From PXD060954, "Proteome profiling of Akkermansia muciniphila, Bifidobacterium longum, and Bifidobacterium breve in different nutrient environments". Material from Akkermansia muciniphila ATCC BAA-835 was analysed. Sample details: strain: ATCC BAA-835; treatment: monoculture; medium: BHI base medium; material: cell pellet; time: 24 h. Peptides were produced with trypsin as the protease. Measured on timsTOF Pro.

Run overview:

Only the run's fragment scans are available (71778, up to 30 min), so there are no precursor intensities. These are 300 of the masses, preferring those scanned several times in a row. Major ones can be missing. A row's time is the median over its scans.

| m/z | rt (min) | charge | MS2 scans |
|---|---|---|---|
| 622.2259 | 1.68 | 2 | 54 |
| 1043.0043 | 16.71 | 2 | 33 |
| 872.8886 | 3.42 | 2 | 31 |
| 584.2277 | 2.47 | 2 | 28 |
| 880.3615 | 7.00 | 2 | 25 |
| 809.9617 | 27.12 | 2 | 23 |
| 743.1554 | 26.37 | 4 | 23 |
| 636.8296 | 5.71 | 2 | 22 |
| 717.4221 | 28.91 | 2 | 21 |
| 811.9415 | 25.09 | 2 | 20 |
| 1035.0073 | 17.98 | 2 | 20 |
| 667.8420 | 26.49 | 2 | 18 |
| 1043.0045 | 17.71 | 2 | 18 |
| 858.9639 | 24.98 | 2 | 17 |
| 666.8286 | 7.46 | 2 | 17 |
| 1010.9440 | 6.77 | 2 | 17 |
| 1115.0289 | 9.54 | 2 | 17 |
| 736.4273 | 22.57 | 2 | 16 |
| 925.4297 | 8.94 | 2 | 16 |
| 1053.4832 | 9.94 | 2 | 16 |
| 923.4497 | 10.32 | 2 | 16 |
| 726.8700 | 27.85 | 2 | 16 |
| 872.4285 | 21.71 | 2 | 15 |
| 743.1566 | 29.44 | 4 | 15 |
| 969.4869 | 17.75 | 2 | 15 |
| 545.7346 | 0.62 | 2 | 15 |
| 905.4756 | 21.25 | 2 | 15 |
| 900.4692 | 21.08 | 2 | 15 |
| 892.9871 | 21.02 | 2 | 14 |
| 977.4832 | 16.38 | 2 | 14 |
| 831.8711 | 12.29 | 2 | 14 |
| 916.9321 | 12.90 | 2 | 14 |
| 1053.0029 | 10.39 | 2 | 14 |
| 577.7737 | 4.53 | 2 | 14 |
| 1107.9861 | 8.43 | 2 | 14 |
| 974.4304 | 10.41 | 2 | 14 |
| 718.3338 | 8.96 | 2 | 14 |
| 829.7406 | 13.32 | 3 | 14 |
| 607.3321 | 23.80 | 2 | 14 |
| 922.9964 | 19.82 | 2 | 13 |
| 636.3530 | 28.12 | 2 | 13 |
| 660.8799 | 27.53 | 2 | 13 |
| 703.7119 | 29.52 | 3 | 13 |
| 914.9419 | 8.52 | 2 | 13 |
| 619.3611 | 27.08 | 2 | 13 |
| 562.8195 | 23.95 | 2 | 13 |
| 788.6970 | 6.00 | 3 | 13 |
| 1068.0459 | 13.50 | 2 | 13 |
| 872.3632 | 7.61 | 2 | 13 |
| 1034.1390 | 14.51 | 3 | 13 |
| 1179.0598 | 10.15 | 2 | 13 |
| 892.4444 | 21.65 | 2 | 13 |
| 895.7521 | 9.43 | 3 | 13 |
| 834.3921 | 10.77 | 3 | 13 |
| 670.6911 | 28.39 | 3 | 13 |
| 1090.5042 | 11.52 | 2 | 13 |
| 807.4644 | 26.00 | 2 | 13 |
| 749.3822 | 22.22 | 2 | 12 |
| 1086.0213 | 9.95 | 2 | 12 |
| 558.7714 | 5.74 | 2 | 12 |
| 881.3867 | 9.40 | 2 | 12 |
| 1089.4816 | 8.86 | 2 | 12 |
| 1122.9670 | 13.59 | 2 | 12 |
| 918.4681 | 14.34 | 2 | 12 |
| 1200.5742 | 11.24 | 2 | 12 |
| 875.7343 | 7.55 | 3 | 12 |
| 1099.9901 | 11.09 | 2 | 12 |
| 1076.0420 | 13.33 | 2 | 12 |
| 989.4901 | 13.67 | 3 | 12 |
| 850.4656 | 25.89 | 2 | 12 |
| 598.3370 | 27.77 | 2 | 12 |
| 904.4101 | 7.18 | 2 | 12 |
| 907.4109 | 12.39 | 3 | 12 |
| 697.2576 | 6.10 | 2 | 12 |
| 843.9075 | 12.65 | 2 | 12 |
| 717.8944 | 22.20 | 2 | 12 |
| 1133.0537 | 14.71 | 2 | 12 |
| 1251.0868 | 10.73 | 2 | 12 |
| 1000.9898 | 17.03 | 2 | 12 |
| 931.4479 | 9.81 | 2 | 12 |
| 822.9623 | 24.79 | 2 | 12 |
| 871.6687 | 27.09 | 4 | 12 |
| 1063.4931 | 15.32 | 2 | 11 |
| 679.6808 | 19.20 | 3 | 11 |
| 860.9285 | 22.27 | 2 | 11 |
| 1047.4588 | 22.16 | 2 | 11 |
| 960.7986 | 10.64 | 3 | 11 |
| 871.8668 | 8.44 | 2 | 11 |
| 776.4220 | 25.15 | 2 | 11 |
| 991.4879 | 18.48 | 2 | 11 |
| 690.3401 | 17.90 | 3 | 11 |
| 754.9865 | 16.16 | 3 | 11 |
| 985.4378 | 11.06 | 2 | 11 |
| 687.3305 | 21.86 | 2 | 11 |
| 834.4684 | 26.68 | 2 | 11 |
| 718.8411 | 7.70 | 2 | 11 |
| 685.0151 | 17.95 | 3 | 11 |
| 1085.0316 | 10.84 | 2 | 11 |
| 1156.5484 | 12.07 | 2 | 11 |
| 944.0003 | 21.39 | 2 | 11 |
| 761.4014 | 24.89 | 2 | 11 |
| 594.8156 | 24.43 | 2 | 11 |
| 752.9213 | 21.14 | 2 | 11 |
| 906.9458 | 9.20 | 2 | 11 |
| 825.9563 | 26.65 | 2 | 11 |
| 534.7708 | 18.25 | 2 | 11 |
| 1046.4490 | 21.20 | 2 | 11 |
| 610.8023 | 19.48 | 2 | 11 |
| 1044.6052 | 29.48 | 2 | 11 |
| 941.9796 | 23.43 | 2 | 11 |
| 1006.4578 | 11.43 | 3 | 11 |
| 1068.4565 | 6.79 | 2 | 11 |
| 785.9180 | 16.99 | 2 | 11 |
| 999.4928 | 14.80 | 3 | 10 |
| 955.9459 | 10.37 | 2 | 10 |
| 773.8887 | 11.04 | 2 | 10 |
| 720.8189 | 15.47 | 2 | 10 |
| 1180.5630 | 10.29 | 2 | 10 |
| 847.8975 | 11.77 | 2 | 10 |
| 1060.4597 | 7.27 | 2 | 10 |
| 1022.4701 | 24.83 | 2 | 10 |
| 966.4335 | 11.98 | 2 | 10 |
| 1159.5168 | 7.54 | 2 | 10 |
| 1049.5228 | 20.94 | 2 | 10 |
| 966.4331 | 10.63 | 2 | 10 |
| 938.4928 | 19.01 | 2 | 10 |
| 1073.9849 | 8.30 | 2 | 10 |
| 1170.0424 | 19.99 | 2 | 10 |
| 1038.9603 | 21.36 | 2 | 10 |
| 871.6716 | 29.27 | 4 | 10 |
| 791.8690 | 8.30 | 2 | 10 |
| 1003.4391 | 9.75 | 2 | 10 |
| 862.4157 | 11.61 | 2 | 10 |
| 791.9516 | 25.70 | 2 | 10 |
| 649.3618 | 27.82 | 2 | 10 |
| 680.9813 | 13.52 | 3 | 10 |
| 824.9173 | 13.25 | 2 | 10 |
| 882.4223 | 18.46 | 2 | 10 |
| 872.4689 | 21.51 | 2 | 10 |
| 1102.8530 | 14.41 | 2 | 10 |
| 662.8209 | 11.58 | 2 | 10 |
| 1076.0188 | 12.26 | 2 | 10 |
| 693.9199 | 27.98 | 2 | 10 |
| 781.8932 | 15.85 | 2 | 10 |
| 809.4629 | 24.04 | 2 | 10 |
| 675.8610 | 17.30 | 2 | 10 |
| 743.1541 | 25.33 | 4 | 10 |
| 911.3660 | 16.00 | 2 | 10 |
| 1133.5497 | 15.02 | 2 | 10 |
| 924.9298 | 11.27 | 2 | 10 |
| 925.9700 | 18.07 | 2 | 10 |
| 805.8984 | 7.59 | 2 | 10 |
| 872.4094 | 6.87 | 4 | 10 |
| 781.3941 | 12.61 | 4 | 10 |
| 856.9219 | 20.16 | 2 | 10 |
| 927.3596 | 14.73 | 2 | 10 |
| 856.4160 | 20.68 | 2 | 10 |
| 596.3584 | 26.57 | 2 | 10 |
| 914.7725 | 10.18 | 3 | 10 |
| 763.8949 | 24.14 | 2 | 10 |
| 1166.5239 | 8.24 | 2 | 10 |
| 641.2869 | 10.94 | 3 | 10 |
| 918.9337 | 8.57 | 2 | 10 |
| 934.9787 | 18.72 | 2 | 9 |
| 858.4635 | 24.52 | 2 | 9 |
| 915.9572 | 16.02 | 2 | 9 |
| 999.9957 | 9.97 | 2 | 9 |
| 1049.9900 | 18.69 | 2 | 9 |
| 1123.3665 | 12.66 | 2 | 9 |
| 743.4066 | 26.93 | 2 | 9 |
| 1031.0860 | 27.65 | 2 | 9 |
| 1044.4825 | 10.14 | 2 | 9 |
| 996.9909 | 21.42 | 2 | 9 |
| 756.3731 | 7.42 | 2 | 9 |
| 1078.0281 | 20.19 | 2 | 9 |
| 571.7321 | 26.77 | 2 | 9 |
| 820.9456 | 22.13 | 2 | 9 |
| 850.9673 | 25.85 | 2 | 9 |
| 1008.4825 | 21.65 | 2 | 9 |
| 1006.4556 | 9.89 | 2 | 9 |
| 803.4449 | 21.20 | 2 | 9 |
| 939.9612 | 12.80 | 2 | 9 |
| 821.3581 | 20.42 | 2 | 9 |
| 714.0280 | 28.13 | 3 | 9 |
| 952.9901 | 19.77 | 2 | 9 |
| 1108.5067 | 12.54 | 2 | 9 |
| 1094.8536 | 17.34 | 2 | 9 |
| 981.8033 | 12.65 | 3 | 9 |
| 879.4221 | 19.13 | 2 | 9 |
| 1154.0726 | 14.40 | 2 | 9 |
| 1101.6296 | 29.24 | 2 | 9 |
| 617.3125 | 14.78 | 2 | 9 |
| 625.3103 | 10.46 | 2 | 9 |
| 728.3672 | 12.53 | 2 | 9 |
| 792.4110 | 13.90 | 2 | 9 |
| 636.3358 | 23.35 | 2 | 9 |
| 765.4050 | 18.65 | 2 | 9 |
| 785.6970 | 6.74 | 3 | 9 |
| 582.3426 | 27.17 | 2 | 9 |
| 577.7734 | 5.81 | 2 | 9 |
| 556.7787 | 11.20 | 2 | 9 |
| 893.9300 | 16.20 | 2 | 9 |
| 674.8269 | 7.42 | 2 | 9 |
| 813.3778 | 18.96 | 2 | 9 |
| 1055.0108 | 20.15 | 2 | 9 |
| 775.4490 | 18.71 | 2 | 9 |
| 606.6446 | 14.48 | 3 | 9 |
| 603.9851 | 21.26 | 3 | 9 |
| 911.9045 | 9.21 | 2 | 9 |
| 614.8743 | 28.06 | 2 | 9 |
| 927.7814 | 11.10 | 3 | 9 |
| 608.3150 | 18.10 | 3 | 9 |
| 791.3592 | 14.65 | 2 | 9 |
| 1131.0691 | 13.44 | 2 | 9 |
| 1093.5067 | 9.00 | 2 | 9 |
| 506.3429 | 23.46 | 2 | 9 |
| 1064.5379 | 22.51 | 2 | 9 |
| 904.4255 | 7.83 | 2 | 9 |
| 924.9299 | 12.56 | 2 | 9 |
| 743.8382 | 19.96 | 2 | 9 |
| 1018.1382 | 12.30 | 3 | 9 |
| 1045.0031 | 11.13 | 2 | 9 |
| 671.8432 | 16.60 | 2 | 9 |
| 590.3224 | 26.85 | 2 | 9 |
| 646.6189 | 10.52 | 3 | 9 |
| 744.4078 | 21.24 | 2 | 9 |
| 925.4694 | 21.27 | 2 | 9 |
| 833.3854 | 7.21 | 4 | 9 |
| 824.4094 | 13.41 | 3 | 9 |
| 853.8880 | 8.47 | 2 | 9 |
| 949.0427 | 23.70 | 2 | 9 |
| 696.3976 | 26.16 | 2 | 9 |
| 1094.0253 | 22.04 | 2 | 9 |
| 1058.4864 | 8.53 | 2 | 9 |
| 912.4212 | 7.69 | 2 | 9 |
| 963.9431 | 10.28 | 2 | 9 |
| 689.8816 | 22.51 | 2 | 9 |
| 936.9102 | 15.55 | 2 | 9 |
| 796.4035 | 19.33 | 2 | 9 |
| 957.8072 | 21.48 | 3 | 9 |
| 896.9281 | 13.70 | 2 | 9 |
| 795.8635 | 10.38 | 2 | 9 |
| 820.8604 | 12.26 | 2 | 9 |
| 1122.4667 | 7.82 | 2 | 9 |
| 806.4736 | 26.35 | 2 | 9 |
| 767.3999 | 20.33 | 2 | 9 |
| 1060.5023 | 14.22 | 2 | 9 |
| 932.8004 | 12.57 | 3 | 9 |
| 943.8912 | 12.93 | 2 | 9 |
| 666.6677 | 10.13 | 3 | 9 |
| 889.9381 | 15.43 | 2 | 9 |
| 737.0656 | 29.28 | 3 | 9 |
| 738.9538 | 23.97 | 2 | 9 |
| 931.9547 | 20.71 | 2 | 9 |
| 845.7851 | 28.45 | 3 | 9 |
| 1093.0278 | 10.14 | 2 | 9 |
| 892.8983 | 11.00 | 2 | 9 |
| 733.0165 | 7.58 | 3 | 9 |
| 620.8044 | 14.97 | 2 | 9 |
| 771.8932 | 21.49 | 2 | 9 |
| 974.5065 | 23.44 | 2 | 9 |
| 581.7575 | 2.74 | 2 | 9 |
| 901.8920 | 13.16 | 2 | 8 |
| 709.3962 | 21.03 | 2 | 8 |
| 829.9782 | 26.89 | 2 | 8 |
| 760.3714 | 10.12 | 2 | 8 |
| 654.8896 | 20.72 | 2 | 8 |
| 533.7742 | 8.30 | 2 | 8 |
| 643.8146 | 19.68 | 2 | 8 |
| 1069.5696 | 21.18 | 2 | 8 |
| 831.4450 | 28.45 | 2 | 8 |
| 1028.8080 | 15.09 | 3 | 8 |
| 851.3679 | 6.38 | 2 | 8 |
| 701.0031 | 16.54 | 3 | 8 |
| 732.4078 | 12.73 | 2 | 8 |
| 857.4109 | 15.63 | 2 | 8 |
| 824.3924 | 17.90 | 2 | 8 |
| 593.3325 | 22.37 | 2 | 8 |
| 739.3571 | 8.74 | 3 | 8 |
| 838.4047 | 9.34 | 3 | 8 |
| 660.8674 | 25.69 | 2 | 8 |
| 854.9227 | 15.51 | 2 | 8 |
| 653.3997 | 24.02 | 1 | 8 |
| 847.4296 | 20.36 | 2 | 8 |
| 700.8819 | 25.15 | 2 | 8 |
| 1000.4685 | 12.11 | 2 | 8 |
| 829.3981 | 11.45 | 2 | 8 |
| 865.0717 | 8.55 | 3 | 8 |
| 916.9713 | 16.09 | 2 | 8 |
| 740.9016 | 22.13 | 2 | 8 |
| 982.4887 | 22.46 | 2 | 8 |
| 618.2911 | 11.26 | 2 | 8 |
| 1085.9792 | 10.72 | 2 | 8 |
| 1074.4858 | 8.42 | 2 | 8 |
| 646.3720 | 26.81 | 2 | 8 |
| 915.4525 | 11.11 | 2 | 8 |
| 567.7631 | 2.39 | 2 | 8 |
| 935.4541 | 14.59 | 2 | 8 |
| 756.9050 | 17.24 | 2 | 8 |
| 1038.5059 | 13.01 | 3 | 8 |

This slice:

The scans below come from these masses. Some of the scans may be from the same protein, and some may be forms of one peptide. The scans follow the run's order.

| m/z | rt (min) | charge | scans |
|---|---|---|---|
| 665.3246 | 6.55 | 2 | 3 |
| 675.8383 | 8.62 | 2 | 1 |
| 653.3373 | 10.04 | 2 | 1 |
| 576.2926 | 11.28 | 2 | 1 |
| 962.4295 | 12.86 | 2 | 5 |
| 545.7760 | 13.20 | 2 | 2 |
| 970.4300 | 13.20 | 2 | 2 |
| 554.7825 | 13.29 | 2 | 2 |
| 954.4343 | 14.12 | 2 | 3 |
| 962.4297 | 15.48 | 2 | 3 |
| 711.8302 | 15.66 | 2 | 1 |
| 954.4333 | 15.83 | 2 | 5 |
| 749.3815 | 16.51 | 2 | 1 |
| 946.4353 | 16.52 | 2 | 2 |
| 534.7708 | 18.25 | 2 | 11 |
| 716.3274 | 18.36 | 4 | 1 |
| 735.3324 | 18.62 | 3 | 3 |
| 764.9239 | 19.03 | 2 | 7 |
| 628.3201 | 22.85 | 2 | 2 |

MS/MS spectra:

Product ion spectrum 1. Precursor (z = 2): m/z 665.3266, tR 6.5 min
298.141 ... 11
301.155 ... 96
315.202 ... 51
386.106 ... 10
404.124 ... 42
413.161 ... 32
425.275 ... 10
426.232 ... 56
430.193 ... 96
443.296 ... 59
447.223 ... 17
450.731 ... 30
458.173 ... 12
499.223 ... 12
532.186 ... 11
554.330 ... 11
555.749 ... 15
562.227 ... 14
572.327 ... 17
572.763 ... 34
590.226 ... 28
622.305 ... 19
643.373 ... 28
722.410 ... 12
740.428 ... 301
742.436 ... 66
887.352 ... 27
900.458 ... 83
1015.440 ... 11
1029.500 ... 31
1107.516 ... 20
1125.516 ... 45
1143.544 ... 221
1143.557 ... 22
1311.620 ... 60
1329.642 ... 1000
Plausible peptides:
- SVNEC(cam)PAEKPAK	99%
Fragment matches: 298.14: PAE internal; 301.16: b3; 315.20: y3; 404.12: NEC(cam) internal; 413.16: b4-NH3; 426.23: PAEK internal; 430.19: b4; 443.30: y4; 450.73: y8^2; 458.17: EC(cam)PA internal; 499.22: b9-H2O^2; 554.33: y5-H2O; 562.23: a5; 590.23: b5; 643.37: y6; 722.41: y7-H2O; 740.43: y7; 887.35: b8; 900.46: y8; 1015.44: b9; 1029.50: y9; 1125.52: y10-H2O; 1143.54: y10; 1329.64: parent

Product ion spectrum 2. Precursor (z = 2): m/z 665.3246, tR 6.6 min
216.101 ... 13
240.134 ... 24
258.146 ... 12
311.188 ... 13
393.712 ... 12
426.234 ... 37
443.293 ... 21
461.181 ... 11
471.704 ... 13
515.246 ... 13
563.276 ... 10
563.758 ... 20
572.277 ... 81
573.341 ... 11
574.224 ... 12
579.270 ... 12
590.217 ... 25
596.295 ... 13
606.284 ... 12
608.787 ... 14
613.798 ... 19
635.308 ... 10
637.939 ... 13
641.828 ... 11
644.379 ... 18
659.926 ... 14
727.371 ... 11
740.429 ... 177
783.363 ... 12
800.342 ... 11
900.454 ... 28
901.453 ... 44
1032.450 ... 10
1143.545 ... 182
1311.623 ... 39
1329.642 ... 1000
Same precursor as scan 1 and at about the same time. Shared peaks include that scan's b5, y4, y7, y8 and y10.
Plausible peptides:
- SVNEC(cam)PAEKPAK	90%
Fragment matches: 426.23: PAEK internal; 443.29: y4; 515.25: y9^2; 563.28: y10-H2O^2; 563.76: y10-NH3^2; 572.28: y10^2; 590.22: b5; 740.43: y7; 900.45: y8; 1143.55: y10; 1329.64: parent

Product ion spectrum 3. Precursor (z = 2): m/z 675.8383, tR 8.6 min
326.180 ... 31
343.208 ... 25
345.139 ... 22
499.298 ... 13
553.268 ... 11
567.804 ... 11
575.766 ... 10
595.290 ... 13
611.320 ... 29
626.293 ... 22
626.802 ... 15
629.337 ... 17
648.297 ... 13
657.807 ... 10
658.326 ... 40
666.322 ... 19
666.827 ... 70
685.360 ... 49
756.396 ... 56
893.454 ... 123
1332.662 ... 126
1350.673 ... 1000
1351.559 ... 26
Plausible peptides:
- ESQLHAGEGVPAR	99%
Fragment matches: 326.18: y3-NH3; 343.21: y3; 345.14: b3; 499.30: y5; 553.27: b11^2; 567.80: y11^2; 595.29: b5; 611.32: y12^2; 666.32: b6; 666.83: parent-H2O^2; 685.36: y7; 756.40: y8; 893.45: y9; 1350.67: parent

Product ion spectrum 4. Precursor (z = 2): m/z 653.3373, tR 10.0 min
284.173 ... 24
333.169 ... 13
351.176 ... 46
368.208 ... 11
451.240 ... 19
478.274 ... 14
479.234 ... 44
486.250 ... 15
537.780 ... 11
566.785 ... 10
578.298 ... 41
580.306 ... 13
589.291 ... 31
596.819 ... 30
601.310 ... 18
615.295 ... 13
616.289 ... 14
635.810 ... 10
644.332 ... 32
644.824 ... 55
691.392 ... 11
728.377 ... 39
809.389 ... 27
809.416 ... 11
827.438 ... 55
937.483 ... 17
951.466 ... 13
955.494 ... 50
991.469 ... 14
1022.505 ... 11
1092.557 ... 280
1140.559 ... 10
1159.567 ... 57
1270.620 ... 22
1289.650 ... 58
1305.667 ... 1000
Plausible peptides:
- NVHQVIEMAHK	99%
Fragment matches: 284.17: y2; 333.17: b3-H2O; 351.18: b3; 451.24: a4; 478.27: HQVI internal; 479.23: b4; 486.25: y4; 537.78: y9-H2O^2; 578.30: b5; 615.30: y5; 644.33: parent-H2O^2; 644.82: parent-NH3^2; 691.39: b6; 728.38: y6; 827.44: y7; 937.48: y8-H2O; 951.47: b8; 955.49: y8; 1022.51: b9; 1092.56: y9; 1159.57: b10; 1305.67: parent

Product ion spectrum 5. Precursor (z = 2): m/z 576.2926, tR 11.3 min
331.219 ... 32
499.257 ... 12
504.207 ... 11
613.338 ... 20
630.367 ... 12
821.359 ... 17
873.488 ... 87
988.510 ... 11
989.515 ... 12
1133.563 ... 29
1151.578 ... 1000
Plausible peptides:
- YDGSVIADRR	90%
Fragment matches: 331.22: y2; 504.21: b5-H2O; 613.34: y5-NH3; 630.37: y5; 821.36: b8; 873.49: y8; 988.51: y9; 989.52: y9 isotope; 1151.58: parent

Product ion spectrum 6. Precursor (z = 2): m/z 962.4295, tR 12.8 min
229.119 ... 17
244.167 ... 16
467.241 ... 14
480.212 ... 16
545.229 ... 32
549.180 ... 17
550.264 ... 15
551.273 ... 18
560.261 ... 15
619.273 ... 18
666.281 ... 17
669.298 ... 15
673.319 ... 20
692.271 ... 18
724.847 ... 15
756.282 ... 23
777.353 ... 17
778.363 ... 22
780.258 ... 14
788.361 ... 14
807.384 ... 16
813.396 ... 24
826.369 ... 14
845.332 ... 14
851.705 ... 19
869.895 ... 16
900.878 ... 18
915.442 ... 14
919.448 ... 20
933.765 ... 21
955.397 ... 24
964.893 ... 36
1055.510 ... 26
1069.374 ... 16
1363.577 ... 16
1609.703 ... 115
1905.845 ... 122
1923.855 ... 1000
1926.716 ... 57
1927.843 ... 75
Plausible peptides:
- WQTEM(ox)LPAGGTDAGAM(ox)QK	90%
Fragment matches: 545.23: b4; 550.26: y5; 560.26: y12^2; 692.27: b5; 1055.51: y12-CH4SO; 1609.70: y16; 1923.86: parent

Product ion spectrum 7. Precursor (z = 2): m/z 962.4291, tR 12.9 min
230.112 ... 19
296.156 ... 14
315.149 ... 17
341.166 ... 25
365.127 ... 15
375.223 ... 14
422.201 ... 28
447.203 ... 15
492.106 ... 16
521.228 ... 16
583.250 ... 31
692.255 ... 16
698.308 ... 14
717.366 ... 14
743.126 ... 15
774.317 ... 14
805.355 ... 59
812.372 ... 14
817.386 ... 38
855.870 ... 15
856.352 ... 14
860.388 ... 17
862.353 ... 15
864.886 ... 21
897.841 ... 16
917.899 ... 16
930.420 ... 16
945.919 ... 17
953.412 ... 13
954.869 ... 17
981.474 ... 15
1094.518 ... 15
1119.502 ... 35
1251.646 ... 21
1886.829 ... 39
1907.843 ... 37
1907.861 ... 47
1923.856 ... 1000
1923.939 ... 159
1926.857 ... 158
Plausible peptides:
- WQTEM(ox)LPAGGTDAGAM(ox)QK	60%
Fragment matches: 315.15: b2; 422.20: y3; 805.36: b6; 860.39: y17-H2O^2; 953.41: parent-H2O^2; 1119.50: y12; 1923.86: parent

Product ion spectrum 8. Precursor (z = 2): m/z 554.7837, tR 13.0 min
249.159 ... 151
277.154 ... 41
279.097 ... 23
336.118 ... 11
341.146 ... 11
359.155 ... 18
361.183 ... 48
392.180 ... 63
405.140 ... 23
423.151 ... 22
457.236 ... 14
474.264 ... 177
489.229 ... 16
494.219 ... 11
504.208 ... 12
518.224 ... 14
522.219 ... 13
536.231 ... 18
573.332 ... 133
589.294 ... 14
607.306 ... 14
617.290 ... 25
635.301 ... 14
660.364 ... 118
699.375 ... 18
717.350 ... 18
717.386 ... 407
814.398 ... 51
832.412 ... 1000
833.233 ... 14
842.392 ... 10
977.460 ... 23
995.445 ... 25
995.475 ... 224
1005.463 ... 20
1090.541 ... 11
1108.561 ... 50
Plausible peptides:
- LYDGSVIADR	99%
Fragment matches: 249.16: a2; 277.15: b2; 279.10: YD internal; 336.12: YDG internal; 359.16: DGSV internal; 361.18: y3; 392.18: b3; 423.15: YDGS internal; 457.24: y4-NH3; 474.26: y4; 518.22: b5-H2O; 536.23: b5; 573.33: y5; 607.31: a6; 617.29: b6-H2O; 635.30: b6; 660.36: y6; 699.38: y7-H2O; 717.39: y7; 814.40: y8-H2O; 832.41: y8; 977.46: y9-H2O; 995.48: y9; 1108.56: parent

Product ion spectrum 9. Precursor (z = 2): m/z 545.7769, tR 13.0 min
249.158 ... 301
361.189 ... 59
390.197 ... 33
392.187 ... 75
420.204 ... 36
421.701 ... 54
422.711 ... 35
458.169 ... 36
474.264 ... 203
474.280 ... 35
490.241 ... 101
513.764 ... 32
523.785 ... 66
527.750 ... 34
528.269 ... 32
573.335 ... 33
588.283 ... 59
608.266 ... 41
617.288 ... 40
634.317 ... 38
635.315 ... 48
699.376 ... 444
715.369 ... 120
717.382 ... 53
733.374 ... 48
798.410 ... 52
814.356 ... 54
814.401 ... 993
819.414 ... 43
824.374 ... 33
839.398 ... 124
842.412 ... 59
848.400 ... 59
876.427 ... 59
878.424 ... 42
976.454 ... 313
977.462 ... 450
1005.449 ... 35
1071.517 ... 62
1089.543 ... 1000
Compared with scan 8, the neutral mass is about 18.01 Da lighter. Recurring here: scan 8's b3, y4 and y5. Moved by the same mass: that scan's b6 to 617.29, y7 to 699.38, y8 to 814.40, y9 to 977.46.
Plausible peptides:
- LYDGS(-h2o)VIADR	85%
Fragment matches: 249.16: a2; 392.19: b3; 474.26: y4; 573.34: y5; 617.29: b6; 699.38: y7; 814.40: y8; 977.46: y9

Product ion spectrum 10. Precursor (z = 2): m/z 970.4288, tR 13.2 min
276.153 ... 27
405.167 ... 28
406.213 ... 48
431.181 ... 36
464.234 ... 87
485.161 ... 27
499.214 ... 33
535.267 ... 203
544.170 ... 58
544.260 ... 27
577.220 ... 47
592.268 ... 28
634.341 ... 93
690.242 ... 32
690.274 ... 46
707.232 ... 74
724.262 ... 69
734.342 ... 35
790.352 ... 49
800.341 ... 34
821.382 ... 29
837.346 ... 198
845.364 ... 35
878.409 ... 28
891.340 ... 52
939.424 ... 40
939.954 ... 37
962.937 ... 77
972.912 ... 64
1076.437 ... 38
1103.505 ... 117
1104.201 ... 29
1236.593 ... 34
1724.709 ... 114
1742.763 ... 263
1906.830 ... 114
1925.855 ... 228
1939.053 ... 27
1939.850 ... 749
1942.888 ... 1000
Plausible peptides:
- W(diox)QTEM(ox)LPAGGTDAGAMQK	35%
Fragment matches: 406.21: y3; 577.22: b4; 707.23: b5-NH3; 724.26: b5; 821.38: y8; 837.35: b6; 878.41: y9; 1103.51: y12; 1939.85: parent

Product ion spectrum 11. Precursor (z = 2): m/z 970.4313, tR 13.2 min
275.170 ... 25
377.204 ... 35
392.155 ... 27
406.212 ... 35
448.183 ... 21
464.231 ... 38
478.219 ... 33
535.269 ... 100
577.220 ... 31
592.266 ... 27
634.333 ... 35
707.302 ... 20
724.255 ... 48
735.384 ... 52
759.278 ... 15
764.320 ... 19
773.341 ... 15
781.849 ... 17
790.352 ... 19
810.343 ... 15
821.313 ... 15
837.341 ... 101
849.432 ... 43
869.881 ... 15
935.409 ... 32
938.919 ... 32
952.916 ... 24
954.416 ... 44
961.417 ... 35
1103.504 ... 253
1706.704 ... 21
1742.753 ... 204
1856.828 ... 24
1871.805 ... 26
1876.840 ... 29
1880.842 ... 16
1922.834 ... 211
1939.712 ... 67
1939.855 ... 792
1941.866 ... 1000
Plausible peptides:
- W(diox)QTEM(ox)LPAGGTDAGAMQK	40%
Fragment matches: 275.17: y2; 406.21: y3; 448.18: b3; 577.22: b4; 724.26: b5; 773.34: b6-CH4SO; 837.34: b6; 935.41: y10; 961.42: parent-H2O^2; 1103.50: y12

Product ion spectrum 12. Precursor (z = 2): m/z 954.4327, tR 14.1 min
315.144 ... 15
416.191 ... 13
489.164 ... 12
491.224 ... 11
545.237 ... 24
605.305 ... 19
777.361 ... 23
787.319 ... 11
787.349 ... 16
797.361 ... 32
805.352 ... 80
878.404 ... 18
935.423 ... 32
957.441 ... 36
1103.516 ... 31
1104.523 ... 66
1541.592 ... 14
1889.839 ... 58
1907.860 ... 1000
Plausible peptides:
- WQTEM(ox)LPAGGTDAGAMQK	90%
Fragment matches: 315.14: b2; 416.19: b3; 545.24: b4; 605.31: y6; 777.36: a6; 787.35: b6-H2O; 797.36: y16^2; 805.35: b6; 878.40: y9; 935.42: y10; 1103.52: y12; 1907.86: parent

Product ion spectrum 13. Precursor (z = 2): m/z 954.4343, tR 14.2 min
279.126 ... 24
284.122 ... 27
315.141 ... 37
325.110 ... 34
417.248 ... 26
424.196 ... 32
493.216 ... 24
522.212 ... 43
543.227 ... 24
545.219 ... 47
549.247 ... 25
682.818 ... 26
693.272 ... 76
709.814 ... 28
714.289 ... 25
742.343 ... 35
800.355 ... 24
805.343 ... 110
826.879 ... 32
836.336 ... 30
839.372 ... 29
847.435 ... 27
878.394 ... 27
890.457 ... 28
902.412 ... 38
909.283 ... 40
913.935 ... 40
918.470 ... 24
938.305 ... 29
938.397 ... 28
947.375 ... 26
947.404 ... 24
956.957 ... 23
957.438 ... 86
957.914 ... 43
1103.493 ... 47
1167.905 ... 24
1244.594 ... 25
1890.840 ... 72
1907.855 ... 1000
The same precursor as scan 12 and at about the same time. The peaks in common include that scan's b2, b6 and y9.
Plausible peptides:
- WQTEM(ox)LPAGGTDAGAMQK	60%
Fragment matches: 315.14: b2; 805.34: b6; 878.39: y9; 902.41: b7; 1907.86: parent

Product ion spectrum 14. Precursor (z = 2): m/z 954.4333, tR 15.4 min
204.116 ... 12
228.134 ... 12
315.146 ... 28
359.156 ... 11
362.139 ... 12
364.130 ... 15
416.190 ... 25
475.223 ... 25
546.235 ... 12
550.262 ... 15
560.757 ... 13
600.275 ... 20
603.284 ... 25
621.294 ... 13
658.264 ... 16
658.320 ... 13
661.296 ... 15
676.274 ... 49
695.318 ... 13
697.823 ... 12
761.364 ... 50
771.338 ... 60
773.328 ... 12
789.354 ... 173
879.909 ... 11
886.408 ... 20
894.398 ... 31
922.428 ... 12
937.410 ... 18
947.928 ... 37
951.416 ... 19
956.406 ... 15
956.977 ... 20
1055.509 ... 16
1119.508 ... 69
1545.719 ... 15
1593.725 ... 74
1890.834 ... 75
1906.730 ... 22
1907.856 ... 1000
Compared with scan 6, this peptide measures about 15.99 Da lighter. Shared peaks include that scan's y5. Shifted by that mass: scan 6's b5 to 676.27, y16 to 1593.73.
Plausible peptides:
- WQTEMLPAGGTDAGAM(ox)QK	99%
Fragment matches: 315.15: b2; 359.16: QTE internal; 362.14: TEM internal; 416.19: b3; 475.22: TEML internal; 550.26: y5; 621.29: y6; 658.26: b5-H2O; 676.27: b5; 761.36: a6; 771.34: b6-H2O; 789.35: b6; 886.41: b7; 894.40: y9; 922.43: parent-CH4SO^2; 951.42: y10; 1055.51: y12-CH4SO; 1119.51: y12; 1593.73: y16; 1907.86: parent

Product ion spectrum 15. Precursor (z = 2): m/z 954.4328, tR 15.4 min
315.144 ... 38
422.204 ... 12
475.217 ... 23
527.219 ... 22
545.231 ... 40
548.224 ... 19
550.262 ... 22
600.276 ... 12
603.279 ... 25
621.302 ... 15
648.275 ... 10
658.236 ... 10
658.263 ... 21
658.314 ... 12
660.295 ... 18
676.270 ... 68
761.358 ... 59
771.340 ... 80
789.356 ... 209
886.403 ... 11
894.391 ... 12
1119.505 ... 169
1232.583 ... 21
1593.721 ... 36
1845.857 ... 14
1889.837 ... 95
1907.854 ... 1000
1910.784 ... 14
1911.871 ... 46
Same precursor as scan 14 and at about the same time. Shared peaks include that scan's b5, b6, b7, y5, y6, y9, y12 and y16.
Plausible peptides:
- WQTEMLPAGGTDAGAM(ox)QK	99%
Fragment matches: 315.14: b2; 422.20: y3; 475.22: TEML internal; 527.22: b4-H2O; 545.23: b4; 550.26: y5; 621.30: y6; 648.28: a5; 658.26: b5-H2O; 676.27: b5; 761.36: a6; 771.34: b6-H2O; 789.36: b6; 886.40: b7; 894.39: y9; 1119.51: y12; 1232.58: y13; 1593.72: y16; 1907.85: parent

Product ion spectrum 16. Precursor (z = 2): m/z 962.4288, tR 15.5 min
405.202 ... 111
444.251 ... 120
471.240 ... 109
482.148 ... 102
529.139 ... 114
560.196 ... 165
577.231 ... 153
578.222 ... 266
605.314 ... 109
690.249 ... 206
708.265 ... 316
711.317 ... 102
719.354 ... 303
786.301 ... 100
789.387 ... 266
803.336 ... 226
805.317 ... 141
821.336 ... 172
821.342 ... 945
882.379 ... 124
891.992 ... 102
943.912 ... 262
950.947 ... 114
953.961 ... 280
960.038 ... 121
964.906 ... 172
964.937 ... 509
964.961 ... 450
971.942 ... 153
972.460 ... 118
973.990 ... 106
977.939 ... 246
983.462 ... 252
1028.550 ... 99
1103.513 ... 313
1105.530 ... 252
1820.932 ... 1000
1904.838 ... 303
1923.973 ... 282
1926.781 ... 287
Plausible peptides:
- W(diox)QTEMLPAGGTDAGAMQK	35%
Fragment matches: 560.20: b4-NH3; 577.23: b4; 605.31: y6; 690.25: b5-H2O; 708.27: b5; 803.34: b6-H2O; 821.34: b6; 1103.51: y12

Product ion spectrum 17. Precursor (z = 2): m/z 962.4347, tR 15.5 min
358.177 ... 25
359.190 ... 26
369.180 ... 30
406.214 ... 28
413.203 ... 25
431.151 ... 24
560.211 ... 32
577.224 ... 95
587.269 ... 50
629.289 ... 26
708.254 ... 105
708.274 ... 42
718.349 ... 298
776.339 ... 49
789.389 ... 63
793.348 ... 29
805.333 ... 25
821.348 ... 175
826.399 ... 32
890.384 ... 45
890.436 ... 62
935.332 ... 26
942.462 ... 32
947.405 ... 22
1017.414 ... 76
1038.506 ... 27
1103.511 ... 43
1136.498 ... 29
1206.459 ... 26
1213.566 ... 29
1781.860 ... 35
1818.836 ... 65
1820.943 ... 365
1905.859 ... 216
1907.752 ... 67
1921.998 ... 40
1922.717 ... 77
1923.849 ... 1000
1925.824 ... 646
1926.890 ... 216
Plausible peptides:
- W(diox)QTEMLPAGGTDAGAMQK	35%
Fragment matches: 406.21: y3; 431.15: b3-NH3; 577.22: b4; 708.27: b5; 793.35: a6; 821.35: b6; 1103.51: y12; 1923.85: parent

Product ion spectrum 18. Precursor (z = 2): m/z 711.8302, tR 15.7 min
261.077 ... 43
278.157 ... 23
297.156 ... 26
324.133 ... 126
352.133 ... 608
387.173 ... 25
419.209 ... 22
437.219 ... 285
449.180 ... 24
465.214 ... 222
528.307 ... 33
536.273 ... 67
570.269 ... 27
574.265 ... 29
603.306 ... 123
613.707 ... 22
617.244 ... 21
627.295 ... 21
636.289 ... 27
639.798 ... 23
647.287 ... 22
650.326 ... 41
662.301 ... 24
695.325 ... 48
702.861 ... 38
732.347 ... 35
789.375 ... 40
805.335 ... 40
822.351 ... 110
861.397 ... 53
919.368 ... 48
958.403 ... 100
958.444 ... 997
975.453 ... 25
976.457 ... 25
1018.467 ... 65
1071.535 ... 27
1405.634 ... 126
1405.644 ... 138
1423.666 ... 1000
Plausible peptides:
- MGYIPEEGEELR	90%
Fragment matches: 324.13: a3; 352.13: b3; 437.22: a4; 465.21: b4; 536.27: y9^2; 603.31: y5; 732.35: y6; 861.40: y7; 958.44: y8; 1071.54: y9

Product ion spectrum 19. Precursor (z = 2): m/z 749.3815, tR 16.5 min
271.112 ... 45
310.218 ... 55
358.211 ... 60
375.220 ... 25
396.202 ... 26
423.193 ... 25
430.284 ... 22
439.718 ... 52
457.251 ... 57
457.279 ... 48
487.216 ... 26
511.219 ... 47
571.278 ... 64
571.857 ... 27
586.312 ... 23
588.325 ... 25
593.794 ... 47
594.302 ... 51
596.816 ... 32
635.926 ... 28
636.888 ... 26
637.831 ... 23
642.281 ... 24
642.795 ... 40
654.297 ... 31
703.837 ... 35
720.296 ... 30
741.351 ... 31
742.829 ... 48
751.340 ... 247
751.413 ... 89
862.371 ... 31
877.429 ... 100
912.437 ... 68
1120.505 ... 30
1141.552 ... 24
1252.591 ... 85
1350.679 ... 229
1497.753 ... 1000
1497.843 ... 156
Plausible peptides:
- FPLVEGDHLDEVK	99%
Fragment matches: 358.21: b3; 375.22: y3; 457.28: b4; 586.31: b5; 877.43: b8-H2O; 912.44: y8; 1252.59: b11; 1350.68: y12; 1497.75: parent

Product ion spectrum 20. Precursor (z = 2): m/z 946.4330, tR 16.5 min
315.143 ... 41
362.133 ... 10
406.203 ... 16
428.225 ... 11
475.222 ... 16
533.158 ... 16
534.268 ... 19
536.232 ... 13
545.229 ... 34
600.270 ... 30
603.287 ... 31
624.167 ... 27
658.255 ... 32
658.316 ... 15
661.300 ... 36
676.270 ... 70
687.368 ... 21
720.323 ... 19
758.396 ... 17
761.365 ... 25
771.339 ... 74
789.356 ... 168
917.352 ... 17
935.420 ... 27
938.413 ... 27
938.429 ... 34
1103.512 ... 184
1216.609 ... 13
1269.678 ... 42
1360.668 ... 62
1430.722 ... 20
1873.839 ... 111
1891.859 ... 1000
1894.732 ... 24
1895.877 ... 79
Compared with scan 12, the neutral mass is about 16.00 Da lighter. Shared peaks include that scan's b2, b4, y10 and y12. Moved by the same mass: that scan's b6 to 789.36.
Plausible peptides:
- WQTEMLPAGGTDAGAMQK	90%
Fragment matches: 315.14: b2; 406.20: y3; 475.22: TEML internal; 534.27: y5; 545.23: b4; 658.26: b5-H2O; 676.27: b5; 720.32: y7; 761.37: a6; 771.34: b6-H2O; 789.36: b6; 935.42: y10; 1103.51: y12; 1216.61: y13; 1891.86: parent

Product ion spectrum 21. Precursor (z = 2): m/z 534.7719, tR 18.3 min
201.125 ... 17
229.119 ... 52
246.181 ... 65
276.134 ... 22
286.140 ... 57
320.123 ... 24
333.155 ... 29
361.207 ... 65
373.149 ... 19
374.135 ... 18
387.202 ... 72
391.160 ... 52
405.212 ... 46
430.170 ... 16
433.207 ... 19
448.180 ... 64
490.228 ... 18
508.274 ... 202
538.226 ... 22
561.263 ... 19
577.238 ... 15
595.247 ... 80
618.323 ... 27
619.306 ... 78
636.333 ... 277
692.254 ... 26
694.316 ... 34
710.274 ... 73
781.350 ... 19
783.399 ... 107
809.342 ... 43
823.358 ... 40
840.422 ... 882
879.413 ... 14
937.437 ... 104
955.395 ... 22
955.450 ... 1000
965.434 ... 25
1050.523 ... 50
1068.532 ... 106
Plausible peptides:
- INGFEFDVK	95%
Fragment matches: 246.18: y2; 361.21: y3; 448.18: NGFE internal; 508.27: y4; 561.26: b5; 619.31: y5-H2O; 823.36: b7; 937.44: y8-H2O; 955.45: y8; 1068.53: parent

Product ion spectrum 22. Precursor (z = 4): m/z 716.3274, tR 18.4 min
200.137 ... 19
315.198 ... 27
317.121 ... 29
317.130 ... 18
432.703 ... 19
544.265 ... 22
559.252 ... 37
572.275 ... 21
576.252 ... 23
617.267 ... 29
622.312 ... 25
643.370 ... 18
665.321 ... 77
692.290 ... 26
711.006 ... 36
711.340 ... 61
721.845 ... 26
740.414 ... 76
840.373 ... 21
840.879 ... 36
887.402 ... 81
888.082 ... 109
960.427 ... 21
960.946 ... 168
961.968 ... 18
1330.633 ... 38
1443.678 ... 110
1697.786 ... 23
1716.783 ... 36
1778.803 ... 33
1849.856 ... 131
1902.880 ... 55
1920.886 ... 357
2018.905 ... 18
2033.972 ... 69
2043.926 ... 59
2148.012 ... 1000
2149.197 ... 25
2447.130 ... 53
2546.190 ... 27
Plausible peptides:
- AMNVDKWDWSWNSVNEC(cam)PAEKPAK	90%
Fragment matches: 200.14: y2-H2O; 315.20: y3; 317.13: b3; 572.28: y10^2; 617.27: b10^2; 643.37: y6; 665.32: y12^2; 887.40: y22^3; 960.43: b8; 1330.63: y22^2; 1443.68: y13; 1716.78: y15; 1902.88: y16; 2447.13: y20; 2546.19: y21

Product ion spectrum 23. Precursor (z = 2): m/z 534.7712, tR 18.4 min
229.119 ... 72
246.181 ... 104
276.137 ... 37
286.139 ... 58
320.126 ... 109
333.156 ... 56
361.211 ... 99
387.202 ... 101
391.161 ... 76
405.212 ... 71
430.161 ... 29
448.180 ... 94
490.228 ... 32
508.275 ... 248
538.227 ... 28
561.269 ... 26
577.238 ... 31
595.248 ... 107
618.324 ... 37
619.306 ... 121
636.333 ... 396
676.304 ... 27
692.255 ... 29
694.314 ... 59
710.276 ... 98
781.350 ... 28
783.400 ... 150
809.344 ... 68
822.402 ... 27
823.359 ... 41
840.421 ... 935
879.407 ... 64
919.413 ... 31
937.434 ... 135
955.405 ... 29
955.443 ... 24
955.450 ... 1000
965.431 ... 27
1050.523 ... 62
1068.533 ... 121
Same precursor as scan 21 and at about the same time. The peaks in common include that scan's b5, b7, y2, y3, y4 and y8.
Plausible peptides:
- INGFEFDVK	95%
Fragment matches: 246.18: y2; 361.21: y3; 448.18: NGFE internal; 508.28: y4; 561.27: b5; 619.31: y5-H2O; 823.36: b7; 937.43: y8-H2O; 955.45: y8; 1068.53: parent

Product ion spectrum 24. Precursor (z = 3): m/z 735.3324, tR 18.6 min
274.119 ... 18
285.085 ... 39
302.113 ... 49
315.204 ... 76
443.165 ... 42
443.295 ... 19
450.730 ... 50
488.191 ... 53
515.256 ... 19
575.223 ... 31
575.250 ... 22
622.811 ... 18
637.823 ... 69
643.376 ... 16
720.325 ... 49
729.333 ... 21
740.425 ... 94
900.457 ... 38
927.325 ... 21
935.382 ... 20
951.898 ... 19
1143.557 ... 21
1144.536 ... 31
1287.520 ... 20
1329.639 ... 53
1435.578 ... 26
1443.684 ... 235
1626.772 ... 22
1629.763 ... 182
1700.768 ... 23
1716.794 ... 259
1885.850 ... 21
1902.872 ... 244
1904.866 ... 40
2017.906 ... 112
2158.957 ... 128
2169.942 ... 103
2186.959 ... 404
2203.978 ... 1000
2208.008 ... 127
Compared with scan 22, this peptide measures about 658.31 Da lighter. Recurring here: scan 22's y3, y6, y13, y15 and y16.
Plausible peptides:
- WDWSWNSVNEC(cam)PAEKPAK	99%
Fragment matches: 274.12: a2; 302.11: b2; 315.20: y3; 443.30: y4; 450.73: y8^2; 488.19: b3; 515.26: y9^2; 575.22: b4; 643.38: y6; 729.33: parent-H2O^3; 740.43: y7; 900.46: y8; 1143.56: y10; 1329.64: y12; 1443.68: y13; 1629.76: y14; 1716.79: y15; 1885.85: y16-NH3; 1902.87: y16; 2017.91: y17; 2203.98: parent

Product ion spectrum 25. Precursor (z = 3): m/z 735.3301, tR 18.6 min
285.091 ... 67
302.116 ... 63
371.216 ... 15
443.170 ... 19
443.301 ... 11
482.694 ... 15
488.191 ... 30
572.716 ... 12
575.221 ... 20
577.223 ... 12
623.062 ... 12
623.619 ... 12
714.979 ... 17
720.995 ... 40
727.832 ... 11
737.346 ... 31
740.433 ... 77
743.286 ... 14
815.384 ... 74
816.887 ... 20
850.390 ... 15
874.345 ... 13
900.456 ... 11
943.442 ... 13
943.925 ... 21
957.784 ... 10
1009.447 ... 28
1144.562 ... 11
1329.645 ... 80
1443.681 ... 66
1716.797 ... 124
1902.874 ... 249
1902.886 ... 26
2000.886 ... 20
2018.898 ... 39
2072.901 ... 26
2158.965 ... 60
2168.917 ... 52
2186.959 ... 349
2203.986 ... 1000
The same precursor as scan 24 and at about the same time. The peaks in common include that scan's b4, y4, y7, y8, y12, y13, y15 and y16.
Plausible peptides:
- WDWSWNSVNEC(cam)PAEKPAK	99%
Fragment matches: 302.12: b2; 443.30: y4; 488.19: b3; 575.22: b4; 740.43: y7; 743.29: b5-H2O; 815.38: y14^2; 850.39: y15-NH3^2; 900.46: y8; 943.44: y16-NH3^2; 1009.45: y17^2; 1329.65: y12; 1443.68: y13; 1716.80: y15; 1902.89: y16; 2000.89: y17-NH3; 2203.99: parent

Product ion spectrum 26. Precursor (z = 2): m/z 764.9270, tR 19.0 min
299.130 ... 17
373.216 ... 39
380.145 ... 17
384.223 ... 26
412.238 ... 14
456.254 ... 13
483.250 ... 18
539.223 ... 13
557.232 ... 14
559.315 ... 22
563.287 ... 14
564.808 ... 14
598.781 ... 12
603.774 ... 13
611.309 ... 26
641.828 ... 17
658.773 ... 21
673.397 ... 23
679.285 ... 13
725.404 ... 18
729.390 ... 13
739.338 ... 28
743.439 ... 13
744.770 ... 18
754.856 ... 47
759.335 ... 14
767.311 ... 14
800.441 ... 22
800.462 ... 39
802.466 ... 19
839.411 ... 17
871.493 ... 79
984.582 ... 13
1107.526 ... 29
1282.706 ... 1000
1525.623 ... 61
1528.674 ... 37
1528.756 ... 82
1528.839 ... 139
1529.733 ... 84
Plausible peptides:
- FVPGGSIAGAISVPTR	90%
Fragment matches: 373.22: y3; 559.32: y5; 729.39: b8; 743.44: y7; 800.46: y8; 871.49: y9; 984.58: y10; 1282.71: y14; 1528.84: parent

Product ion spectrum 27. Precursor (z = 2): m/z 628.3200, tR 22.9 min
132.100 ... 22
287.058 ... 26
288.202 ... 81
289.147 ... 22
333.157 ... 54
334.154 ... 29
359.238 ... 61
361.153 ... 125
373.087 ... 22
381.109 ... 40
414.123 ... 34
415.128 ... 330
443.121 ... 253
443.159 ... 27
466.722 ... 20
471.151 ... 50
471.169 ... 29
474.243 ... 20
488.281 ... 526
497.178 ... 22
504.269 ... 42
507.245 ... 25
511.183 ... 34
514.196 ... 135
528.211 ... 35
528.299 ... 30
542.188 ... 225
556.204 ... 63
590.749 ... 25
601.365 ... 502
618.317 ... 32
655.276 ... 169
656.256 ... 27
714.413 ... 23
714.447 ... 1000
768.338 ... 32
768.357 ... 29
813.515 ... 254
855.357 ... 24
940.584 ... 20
Plausible peptides:
- AGC(triox)YVLIEALR	85%
Fragment matches: 288.20: y2; 359.24: y3; 415.13: a4; 443.12: b4; 471.15: GC(triox)YV internal; 488.28: y4; 514.20: a5; 542.19: b5; 601.37: y5; 655.28: b6; 714.45: y6; 768.36: b7; 813.52: y7

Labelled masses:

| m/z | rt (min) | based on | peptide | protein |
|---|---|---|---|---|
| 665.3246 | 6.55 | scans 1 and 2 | SVNEC(cam)PAEKPAK | Peptidase M42 family protein (B2UQG5) |
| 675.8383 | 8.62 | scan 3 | ESQLHAGEGVPAR | HlyC/CorC family transporter (B2UP23) |
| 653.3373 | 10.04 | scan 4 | NVHQVIEMAHK | Peptidase M42 family protein (B2UQG5) |
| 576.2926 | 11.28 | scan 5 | YDGSVIADRR | Peptidase M42 family protein (B2UQG5) |
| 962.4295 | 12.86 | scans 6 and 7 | WQTEM(ox)LPAGGTDAGAM(ox)QK | Peptidase M42 family protein (B2UQG5) |
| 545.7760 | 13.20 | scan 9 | LYDGS(-h2o)VIADR | Peptidase M42 family protein (B2UQG5) |
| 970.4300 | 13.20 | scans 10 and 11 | W(diox)QTEM(ox)LPAGGTDAGAMQK (only a guess) | Peptidase M42 family protein (B2UQG5), if the peptide is right |
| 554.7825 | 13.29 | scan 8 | LYDGSVIADR | Peptidase M42 family protein (B2UQG5) |
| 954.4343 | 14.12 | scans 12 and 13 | WQTEM(ox)LPAGGTDAGAMQK | Peptidase M42 family protein (B2UQG5) |
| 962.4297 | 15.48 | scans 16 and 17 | W(diox)QTEMLPAGGTDAGAMQK (only a guess) | Peptidase M42 family protein (B2UQG5), if the peptide is right |
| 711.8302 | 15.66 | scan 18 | MGYIPEEGEELR | HlyC/CorC family transporter (B2UP23) |
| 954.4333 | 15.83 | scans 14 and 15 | WQTEMLPAGGTDAGAM(ox)QK | Peptidase M42 family protein (B2UQG5) |
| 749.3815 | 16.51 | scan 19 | FPLVEGDHLDEVK | HlyC/CorC family transporter (B2UP23) |
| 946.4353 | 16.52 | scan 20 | WQTEMLPAGGTDAGAMQK | Peptidase M42 family protein (B2UQG5) |
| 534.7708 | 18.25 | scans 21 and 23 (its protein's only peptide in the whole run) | INGFEFDVK | Beta-lactamase-inhibitor-like PepSY-like domain-containing protein (B2UQJ1) (rests on one peptide) |
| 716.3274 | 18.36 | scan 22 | AMNVDKWDWSWNSVNEC(cam)PAEKPAK | Peptidase M42 family protein (B2UQG5) |
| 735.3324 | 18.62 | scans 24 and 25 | WDWSWNSVNEC(cam)PAEKPAK | Peptidase M42 family protein (B2UQG5) |
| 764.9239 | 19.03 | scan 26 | FVPGGSIAGAISVPTR | Peptidase M42 family protein (B2UQG5) |
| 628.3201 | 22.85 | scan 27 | AGC(triox)YVLIEALR | Peptidase M42 family protein (B2UQG5) |

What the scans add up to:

- Scans 1, 2, 4, 5, 6, 8, 9, 12, 14, 15, 20, 22, 24, 25, 26 and 27: 9 peptides of Peptidase M42 family protein (Amuc_0867, B2UQG5). These scans cover residues 175-185, 256-266, 282-326 and 340-363 of its 382 residues. Scans 7, 10, 11, 13, 16 and 17 may belong here too.
- Scans 3, 18 and 19: 3 peptides of HlyC/CorC family transporter (Amuc_0555, B2UP23). These scans cover residues 30-42, 256-268 and 401-412 of its 443 residues.